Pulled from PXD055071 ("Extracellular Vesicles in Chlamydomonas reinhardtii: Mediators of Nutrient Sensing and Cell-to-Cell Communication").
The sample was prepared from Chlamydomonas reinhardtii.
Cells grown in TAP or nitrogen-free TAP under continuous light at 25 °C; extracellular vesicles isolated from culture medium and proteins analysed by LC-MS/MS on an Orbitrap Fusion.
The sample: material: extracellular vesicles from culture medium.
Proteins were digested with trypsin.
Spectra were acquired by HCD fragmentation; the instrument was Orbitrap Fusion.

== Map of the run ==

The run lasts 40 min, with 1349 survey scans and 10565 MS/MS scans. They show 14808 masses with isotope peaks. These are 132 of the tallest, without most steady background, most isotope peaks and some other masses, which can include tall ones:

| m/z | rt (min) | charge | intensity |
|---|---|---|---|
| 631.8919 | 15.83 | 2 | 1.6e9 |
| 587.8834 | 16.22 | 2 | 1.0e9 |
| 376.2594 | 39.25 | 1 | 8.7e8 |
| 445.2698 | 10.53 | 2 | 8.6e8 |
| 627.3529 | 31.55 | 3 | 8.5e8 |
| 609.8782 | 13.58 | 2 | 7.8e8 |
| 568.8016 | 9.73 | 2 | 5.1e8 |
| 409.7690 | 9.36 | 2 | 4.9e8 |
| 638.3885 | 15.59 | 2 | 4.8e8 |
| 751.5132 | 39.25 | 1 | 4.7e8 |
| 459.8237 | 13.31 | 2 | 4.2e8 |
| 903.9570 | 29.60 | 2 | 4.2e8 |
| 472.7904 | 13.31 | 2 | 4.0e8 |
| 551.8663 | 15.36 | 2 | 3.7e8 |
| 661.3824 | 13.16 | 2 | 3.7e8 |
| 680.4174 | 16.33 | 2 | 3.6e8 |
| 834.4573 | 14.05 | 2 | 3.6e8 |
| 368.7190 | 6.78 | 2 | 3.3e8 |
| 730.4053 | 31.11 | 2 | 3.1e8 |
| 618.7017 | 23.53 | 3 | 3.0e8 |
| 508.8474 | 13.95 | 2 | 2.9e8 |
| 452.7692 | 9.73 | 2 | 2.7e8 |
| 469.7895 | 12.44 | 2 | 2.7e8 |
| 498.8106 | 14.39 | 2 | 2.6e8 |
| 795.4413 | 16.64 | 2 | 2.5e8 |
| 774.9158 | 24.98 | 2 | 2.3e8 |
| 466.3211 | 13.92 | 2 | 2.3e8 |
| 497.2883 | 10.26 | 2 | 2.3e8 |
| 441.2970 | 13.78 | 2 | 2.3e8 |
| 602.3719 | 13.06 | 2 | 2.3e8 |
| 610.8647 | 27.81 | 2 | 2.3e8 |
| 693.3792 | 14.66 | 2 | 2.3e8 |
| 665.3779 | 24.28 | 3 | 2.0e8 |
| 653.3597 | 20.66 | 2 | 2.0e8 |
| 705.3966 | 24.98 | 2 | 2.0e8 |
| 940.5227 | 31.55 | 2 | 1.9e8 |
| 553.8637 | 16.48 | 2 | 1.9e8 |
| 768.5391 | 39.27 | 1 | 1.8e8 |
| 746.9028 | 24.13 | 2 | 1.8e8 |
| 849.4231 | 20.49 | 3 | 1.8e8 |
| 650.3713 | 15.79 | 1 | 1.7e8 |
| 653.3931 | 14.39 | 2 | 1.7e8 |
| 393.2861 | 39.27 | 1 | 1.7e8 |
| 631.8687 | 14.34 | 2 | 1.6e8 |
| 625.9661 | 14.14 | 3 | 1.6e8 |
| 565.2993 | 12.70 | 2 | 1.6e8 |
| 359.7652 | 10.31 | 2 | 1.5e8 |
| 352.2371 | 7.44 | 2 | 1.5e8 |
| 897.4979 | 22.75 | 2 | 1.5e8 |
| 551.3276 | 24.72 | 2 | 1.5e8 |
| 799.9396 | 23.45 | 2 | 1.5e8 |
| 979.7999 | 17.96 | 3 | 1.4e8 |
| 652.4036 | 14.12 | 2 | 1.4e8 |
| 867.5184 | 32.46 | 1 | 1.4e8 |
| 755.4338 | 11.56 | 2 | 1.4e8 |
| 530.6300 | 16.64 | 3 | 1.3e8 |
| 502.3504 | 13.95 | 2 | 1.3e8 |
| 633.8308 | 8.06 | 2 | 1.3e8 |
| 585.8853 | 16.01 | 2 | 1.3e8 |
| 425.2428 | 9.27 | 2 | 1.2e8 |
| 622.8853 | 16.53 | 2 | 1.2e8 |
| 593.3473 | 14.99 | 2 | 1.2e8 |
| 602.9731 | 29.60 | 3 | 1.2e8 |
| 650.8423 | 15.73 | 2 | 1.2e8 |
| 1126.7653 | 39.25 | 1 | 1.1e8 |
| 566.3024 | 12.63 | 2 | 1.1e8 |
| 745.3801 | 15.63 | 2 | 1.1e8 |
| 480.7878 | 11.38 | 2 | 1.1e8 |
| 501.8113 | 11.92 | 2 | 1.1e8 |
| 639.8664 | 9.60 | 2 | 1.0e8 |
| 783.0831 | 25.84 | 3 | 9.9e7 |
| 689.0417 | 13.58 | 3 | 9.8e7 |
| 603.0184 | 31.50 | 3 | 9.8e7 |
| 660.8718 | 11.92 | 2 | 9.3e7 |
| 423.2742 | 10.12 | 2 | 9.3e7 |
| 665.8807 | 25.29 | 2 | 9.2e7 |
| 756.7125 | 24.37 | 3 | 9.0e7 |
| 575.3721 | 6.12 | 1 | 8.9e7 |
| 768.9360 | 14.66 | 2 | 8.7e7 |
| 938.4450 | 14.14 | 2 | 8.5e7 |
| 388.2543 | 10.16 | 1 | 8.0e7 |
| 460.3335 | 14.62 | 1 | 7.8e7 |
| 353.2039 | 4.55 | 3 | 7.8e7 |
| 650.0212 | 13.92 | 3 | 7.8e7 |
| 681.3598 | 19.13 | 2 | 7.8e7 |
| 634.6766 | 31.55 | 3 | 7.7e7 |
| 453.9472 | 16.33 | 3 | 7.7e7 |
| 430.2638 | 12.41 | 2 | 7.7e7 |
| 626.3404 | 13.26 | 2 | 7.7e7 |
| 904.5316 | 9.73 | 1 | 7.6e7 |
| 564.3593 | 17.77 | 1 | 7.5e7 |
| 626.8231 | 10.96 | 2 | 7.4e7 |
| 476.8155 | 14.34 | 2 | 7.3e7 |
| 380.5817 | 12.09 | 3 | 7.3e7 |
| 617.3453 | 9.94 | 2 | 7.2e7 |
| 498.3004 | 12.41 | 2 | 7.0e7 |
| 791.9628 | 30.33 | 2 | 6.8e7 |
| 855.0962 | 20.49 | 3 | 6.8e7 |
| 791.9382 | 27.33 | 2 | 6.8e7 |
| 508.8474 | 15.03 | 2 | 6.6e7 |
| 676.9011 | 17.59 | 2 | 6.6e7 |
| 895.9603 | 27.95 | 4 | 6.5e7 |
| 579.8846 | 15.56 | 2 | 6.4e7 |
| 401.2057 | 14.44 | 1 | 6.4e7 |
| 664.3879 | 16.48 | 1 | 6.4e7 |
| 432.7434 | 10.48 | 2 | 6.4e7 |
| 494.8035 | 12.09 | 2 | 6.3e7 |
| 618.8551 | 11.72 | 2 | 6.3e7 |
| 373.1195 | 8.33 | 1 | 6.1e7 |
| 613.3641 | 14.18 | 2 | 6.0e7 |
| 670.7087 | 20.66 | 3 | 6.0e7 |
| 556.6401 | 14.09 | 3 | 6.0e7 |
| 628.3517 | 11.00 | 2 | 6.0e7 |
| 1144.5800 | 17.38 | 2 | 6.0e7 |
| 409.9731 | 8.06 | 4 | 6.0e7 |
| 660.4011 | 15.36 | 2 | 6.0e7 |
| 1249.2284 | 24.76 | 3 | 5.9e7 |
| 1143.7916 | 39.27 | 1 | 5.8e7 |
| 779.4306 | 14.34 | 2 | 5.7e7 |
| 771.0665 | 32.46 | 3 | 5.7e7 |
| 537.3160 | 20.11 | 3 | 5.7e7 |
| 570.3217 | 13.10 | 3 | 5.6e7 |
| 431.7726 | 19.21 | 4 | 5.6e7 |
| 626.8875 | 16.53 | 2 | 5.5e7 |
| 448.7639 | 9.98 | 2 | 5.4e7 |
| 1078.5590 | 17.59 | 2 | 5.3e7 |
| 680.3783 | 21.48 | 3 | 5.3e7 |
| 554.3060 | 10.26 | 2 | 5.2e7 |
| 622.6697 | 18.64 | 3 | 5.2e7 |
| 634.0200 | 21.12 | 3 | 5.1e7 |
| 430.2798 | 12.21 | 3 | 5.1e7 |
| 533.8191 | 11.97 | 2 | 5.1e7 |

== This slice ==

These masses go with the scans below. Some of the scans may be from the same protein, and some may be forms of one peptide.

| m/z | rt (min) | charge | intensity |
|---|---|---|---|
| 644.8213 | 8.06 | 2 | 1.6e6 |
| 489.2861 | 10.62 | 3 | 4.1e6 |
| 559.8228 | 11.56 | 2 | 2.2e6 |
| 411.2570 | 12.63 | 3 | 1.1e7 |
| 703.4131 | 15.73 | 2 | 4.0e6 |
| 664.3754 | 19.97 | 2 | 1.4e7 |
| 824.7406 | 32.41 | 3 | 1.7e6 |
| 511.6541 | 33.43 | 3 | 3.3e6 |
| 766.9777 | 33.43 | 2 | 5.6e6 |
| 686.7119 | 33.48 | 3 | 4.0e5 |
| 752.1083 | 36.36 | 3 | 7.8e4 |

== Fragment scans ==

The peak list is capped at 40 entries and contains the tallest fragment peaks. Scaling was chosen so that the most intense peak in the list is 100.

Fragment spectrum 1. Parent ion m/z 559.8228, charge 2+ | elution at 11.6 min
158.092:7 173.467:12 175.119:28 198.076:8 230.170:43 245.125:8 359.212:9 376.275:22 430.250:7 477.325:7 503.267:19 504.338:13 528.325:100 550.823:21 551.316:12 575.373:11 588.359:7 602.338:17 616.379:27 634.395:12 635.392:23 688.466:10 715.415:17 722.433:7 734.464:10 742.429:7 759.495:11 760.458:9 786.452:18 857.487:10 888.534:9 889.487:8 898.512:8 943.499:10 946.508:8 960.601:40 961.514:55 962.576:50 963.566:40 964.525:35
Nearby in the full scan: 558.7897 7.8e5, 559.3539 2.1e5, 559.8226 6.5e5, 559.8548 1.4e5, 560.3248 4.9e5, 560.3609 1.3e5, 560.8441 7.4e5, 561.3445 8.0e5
First choice: (+229.16)-GTDVLAASR 0.90
Protein: Uncharacterized protein (CHLRE_12g497900v5, A0A2K3D3G4)
What each peak is: 158.092 [y1-NH3]; 175.119 [y1]; 230.170 [tag ion]; 245.125 [y2-NH3]; 503.267 [b3]; 550.823 [precursor-H2O++]; 551.316 [precursor-NH3++]; 602.338 [b4]; 616.379 [y6]; 715.415 [b5]; 786.452 [b6]; 857.487 [b7]

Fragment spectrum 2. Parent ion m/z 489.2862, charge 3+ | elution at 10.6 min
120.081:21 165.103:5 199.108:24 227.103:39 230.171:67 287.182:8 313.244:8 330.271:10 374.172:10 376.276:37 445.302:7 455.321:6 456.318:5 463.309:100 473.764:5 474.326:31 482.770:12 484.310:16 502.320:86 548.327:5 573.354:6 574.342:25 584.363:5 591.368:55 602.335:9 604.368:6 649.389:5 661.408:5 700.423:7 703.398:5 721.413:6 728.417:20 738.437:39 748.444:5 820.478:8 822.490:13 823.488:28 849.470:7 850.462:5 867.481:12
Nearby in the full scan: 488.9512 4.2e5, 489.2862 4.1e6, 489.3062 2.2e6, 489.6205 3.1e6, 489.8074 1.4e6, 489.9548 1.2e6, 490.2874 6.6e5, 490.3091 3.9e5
First choice: GSK(+229.16)PEFQSK(+229.16) 0.99
Protein: Small ribosomal subunit protein eS19 (CHLRE_02g106600v5, A8I403)
What each peak is: 120.081 [immonium F]; 199.108 [internal-PE-CO]; 227.103 [internal-PE]; 230.171 [tag ion]; 287.182 [y3-H2O++]; 374.172 [internal-PEF]; 376.276 [y1]; 445.302 [y2-H2O]; 455.321 [internal-K(+229.16)P]; 463.309 [y2]; 473.764 [y6-H2O++]; 474.326 [a3]; 482.770 [y6++]; 484.310 [b3-H2O]; 502.320 [b3]; 573.354 [y3-H2O]; 574.342 [y3-NH3]; 584.363 [internal-K(+229.16)PE]; 591.368 [y3]; 700.423 [a5]; 721.413 [y4-NH3]; 728.417 [b5]; 738.437 [y4]; 849.470 [y5-H2O]; 850.462 [y5-NH3]; 867.481 [y5]

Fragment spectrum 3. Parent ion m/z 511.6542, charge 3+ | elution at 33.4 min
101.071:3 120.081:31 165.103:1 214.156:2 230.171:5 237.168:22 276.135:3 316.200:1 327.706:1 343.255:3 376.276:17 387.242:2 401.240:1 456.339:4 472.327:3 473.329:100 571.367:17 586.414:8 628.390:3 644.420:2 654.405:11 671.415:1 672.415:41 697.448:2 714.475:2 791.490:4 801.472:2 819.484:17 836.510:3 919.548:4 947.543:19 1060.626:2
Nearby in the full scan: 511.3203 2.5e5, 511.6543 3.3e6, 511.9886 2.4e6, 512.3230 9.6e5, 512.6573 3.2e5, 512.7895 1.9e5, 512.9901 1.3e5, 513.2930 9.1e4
First choice: (+229.16)-LLDTFQLPK(+229.16) 0.99
Protein: Methanethiol oxidase (CHLRE_13g585000v5, A0A2K3D0M7)
What each peak is: 101.071 [immonium Q]; 120.081 [immonium F]; 230.171 [tag ion]; 237.168 [y2++]; 276.135 [internal-FQ]; 343.255 [b1]; 376.276 [y1]; 456.339 [b2]; 473.329 [y2]; 571.367 [b3]; 586.414 [y3]; 644.420 [a4]; 654.405 [b4-H2O]; 672.415 [b4]; 697.448 [y4-NH3]; 714.475 [y4]; 791.490 [a5]; 801.472 [b5-H2O]; 819.484 [b5]; 919.548 [a6]; 947.543 [b6]; 1060.626 [b7]

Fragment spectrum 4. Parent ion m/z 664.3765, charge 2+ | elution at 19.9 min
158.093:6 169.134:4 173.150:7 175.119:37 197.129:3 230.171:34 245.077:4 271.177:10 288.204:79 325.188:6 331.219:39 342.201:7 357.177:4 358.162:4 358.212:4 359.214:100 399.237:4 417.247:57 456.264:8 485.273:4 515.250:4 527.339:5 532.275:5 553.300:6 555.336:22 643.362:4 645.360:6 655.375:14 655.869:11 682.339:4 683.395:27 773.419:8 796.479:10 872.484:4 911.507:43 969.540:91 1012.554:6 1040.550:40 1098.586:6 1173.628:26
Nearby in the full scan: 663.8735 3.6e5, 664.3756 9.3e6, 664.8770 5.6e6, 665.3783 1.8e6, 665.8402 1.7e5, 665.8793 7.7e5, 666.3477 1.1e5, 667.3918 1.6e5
First choice: (+229.16)-EPVQLDEIR 0.99
Protein: Uncharacterized protein (CHLRE_03g204500v5, A0A2K3DZ68)
What each peak is: 158.093 [y1-NH3]; 169.134 [internal-PV-CO]; 175.119 [y1]; 197.129 [internal-PV]; 230.171 [tag ion]; 245.077 [internal-DE]; 271.177 [y2-NH3]; 288.204 [y2]; 325.188 [internal-PVQ]; 331.219 [a1]; 357.177 [internal-QLD]; 358.162 [internal-LDE]; 359.214 [b1]; 399.237 [y3-H2O]; 417.247 [y3]; 456.264 [b2]; 485.273 [y8++]; 515.250 [y4-NH3]; 527.339 [a3]; 532.275 [y4]; 553.300 [internal-PVQLD]; 555.336 [b3]; 645.360 [y5]; 655.375 [precursor-H2O++]; 655.869 [precursor-NH3++]; 682.339 [internal-PVQLDE]; 683.395 [b4]; 773.419 [y6]; 796.479 [b5]; 872.484 [y7]; 911.507 [b6]; 969.540 [y8]; 1012.554 [a7]; 1040.550 [b7]

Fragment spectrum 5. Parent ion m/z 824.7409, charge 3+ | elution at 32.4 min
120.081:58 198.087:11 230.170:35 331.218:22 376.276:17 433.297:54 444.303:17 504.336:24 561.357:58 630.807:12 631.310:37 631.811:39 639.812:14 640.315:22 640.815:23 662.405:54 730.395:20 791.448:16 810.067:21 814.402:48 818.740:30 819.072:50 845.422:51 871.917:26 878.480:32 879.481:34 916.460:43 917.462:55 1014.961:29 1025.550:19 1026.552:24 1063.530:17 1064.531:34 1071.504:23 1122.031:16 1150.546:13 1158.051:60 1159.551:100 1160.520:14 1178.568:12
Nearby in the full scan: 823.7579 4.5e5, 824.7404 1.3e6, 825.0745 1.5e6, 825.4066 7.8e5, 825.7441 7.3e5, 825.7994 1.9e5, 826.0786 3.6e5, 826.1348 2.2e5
First choice: none found

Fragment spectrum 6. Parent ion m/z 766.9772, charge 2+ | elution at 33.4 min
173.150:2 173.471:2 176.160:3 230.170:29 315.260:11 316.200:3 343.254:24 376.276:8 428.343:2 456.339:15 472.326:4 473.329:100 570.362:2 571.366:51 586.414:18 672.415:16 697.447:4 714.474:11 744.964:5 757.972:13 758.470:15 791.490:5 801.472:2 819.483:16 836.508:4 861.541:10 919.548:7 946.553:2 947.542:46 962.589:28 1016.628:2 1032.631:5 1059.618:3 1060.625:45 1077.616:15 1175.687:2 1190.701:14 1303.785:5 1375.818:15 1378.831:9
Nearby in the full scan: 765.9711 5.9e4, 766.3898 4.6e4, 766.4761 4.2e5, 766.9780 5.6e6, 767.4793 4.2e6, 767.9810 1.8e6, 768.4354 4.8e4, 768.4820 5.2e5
Same neutral mass as scan 3, at another charge and at about the same time. Recurring here: scan 3's b4, b5, b6, b7, y1, y2, y3 and y4.
First choice: (+229.16)-LLDTFQLPK(+229.16) 0.99
Protein: Methanethiol oxidase (CHLRE_13g585000v5, A0A2K3D0M7)
What each peak is: 230.170 [tag ion]; 315.260 [a1]; 343.254 [b1]; 376.276 [y1]; 428.343 [a2]; 456.339 [b2]; 473.329 [y2]; 571.366 [b3]; 586.414 [y3]; 672.415 [b4]; 697.447 [y4-NH3]; 714.474 [y4]; 757.972 [precursor-H2O++]; 758.470 [precursor-NH3++]; 791.490 [a5]; 801.472 [b5-H2O]; 819.483 [b5]; 861.541 [y5]; 919.548 [a6]; 947.542 [b6]; 962.589 [y6]; 1032.631 [a7]; 1060.625 [b7]; 1077.616 [y7]; 1190.701 [y8]

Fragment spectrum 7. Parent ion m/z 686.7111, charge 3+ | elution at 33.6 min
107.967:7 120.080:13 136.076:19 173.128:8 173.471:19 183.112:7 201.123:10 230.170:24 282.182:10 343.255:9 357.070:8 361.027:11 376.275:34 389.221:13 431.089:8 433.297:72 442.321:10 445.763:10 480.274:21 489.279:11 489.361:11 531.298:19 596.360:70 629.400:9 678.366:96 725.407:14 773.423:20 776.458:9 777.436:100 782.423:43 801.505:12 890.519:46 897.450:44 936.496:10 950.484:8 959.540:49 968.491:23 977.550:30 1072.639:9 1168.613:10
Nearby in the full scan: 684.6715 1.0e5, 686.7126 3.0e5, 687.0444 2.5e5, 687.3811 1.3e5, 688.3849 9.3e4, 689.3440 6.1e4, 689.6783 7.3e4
First choice: (+229.16)-DSVFVISLADGEYGK(+229.16) 0.99
Protein: Methanethiol oxidase (CHLRE_13g585000v5, A0A2K3D0M7)
What each peak is: 120.080 [immonium F]; 136.076 [immonium Y]; 173.128 [internal-IS-CO]; 183.112 [internal-IS-H2O]; 201.123 [internal-IS]; 230.170 [tag ion]; 376.275 [y1]; 433.297 [y2]; 531.298 [b3]; 596.360 [y3]; 678.366 [b4]; 725.407 [y4]; 777.436 [b5]; 782.423 [y5]; 890.519 [b6]; 897.450 [y6]; 950.484 [y7-H2O]; 959.540 [b7-H2O]; 968.491 [y7]; 977.550 [b7]; 1168.613 [y9]

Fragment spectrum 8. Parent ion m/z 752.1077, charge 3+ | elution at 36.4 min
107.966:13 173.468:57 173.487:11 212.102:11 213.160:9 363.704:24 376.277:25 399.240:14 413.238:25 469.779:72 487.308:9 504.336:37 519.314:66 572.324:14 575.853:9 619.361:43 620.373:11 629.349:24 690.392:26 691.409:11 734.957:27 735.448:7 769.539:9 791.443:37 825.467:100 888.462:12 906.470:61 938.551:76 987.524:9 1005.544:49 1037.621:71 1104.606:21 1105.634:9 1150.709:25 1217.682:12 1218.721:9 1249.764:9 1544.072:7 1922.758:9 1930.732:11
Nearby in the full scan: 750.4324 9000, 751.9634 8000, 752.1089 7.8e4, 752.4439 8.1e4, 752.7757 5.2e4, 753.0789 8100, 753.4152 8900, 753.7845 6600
First choice: (+229.16)-INDGPVLVLVVDTADQK(+229.16) 0.99
Protein: Thioredoxin domain-containing protein (CHLRE_02g093750v5, A0A2K3E1G0)
What each peak is: 213.160 [internal-VL]; 376.277 [y1]; 487.308 [y2-NH3]; 504.336 [y2]; 572.324 [b3]; 619.361 [y3]; 629.349 [b4]; 690.392 [y4]; 791.443 [y5]; 825.467 [b6]; 888.462 [y6-H2O]; 906.470 [y6]; 938.551 [b7]; 987.524 [y7-H2O]; 1005.544 [y7]; 1037.621 [b8]; 1104.606 [y8]; 1150.709 [b9]; 1217.682 [y9]; 1249.764 [b10]

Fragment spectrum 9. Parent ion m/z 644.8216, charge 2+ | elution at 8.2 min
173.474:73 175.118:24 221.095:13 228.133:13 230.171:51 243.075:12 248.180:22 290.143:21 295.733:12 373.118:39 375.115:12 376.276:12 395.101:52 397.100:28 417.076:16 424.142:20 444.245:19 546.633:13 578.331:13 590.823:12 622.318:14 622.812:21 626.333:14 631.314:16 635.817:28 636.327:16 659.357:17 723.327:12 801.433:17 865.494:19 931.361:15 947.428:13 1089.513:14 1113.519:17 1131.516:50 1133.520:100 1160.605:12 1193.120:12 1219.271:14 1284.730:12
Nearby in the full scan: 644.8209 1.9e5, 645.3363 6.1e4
First choice: not identified

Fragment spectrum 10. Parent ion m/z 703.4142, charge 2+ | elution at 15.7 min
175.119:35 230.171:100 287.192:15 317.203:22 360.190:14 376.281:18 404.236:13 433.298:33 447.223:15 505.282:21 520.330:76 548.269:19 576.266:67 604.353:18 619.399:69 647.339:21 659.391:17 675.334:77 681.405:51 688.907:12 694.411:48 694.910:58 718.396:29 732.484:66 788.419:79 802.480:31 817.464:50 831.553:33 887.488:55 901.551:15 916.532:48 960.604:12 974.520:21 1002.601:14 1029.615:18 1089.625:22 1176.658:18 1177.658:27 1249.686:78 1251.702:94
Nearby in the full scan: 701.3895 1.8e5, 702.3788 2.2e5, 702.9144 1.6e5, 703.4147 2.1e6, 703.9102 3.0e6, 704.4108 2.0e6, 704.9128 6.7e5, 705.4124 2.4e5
First choice: (+229.16)-SSTVGGVVITTR 0.99
Protein: Uncharacterized protein (CHLRE_03g204500v5, A0A2K3DZ68)
What each peak is: 175.119 [y1]; 230.171 [tag ion]; 317.203 [b1]; 360.190 [y3-NH3]; 404.236 [b2]; 505.282 [b3]; 604.353 [b4]; 694.411 [precursor-H2O++]; 694.910 [precursor-H2O++ M+1]; 718.396 [b6]; 802.480 [y8]; 817.464 [b7]; 901.551 [y9]; 916.532 [b8]; 1002.601 [y10]; 1029.615 [b9]; 1089.625 [y11]

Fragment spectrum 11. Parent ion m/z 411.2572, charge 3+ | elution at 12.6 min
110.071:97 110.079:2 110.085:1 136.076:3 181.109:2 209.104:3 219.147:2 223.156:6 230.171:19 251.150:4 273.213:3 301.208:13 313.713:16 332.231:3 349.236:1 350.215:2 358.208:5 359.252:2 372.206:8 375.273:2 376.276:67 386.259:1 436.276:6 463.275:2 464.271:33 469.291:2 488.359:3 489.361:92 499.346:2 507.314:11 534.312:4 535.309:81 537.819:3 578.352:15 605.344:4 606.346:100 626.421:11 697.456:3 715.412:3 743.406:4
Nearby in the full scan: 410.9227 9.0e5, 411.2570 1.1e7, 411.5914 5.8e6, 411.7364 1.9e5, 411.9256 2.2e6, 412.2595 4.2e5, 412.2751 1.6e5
First choice: (+229.16)-AYAAHLK(+229.16) 0.99
Protein: Small ribosomal subunit protein eS19 (CHLRE_02g106600v5, A8I403)
What each peak is: 110.071 [immonium H]; 136.076 [immonium Y]; 181.109 [internal-AH-CO]; 209.104 [internal-AH]; 223.156 [internal-HL-CO]; 230.171 [tag ion]; 251.150 [internal-HL]; 273.213 [a1]; 301.208 [b1]; 313.713 [y3++]; 349.236 [y4++]; 359.252 [y1-NH3]; 372.206 [b5++]; 376.276 [y1]; 436.276 [a2]; 464.271 [b2]; 489.361 [y2]; 507.314 [a3]; 535.309 [b3]; 578.352 [a4]; 606.346 [b4]; 626.421 [y3]; 697.456 [y4]; 715.412 [a5]; 743.406 [b5]

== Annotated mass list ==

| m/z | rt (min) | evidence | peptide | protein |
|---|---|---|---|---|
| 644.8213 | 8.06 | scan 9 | unlabelled | - |
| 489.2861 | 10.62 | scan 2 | GSK(+229.16)PEFQSK(+229.16) | Small ribosomal subunit protein eS19 (A8I403) |
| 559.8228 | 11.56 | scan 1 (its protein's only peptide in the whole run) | (+229.16)-GTDVLAASR | Uncharacterized protein (A0A2K3D3G4) (rests on one peptide) |
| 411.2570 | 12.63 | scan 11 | (+229.16)-AYAAHLK(+229.16) | Small ribosomal subunit protein eS19 (A8I403) |
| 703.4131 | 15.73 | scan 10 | (+229.16)-SSTVGGVVITTR | Uncharacterized protein (A0A2K3DZ68) |
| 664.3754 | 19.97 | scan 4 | (+229.16)-EPVQLDEIR | Uncharacterized protein (A0A2K3DZ68) |
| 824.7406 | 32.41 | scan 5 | unlabelled | - |
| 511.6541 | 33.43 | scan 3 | (+229.16)-LLDTFQLPK(+229.16) | Methanethiol oxidase (A0A2K3D0M7) |
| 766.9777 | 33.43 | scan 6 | (+229.16)-LLDTFQLPK(+229.16) | Methanethiol oxidase (A0A2K3D0M7) |
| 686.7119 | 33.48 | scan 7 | (+229.16)-DSVFVISLADGEYGK(+229.16) | Methanethiol oxidase (A0A2K3D0M7) |
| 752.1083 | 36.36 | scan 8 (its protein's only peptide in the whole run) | (+229.16)-INDGPVLVLVVDTADQK(+229.16) | Thioredoxin domain-containing protein (A0A2K3E1G0) (rests on one peptide) |

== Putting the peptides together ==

- Scans 2 and 11: 2 peptides of Small ribosomal subunit protein eS19 (CHLRE_02g106600v5, A8I403). These scans cover residues 20-26 and 90-98 of its 150 residues.
- Scans 3, 6 and 7: 2 peptides of Methanethiol oxidase (CHLRE_13g585000v5, A0A2K3D0M7). These scans cover residues 59-73 and 341-349 of its 430 residues.
- Scans 4 and 10: 2 peptides of Uncharacterized protein (CHLRE_03g204500v5, A0A2K3DZ68). These scans cover residues 714-722 and 801-812 of its 858 residues.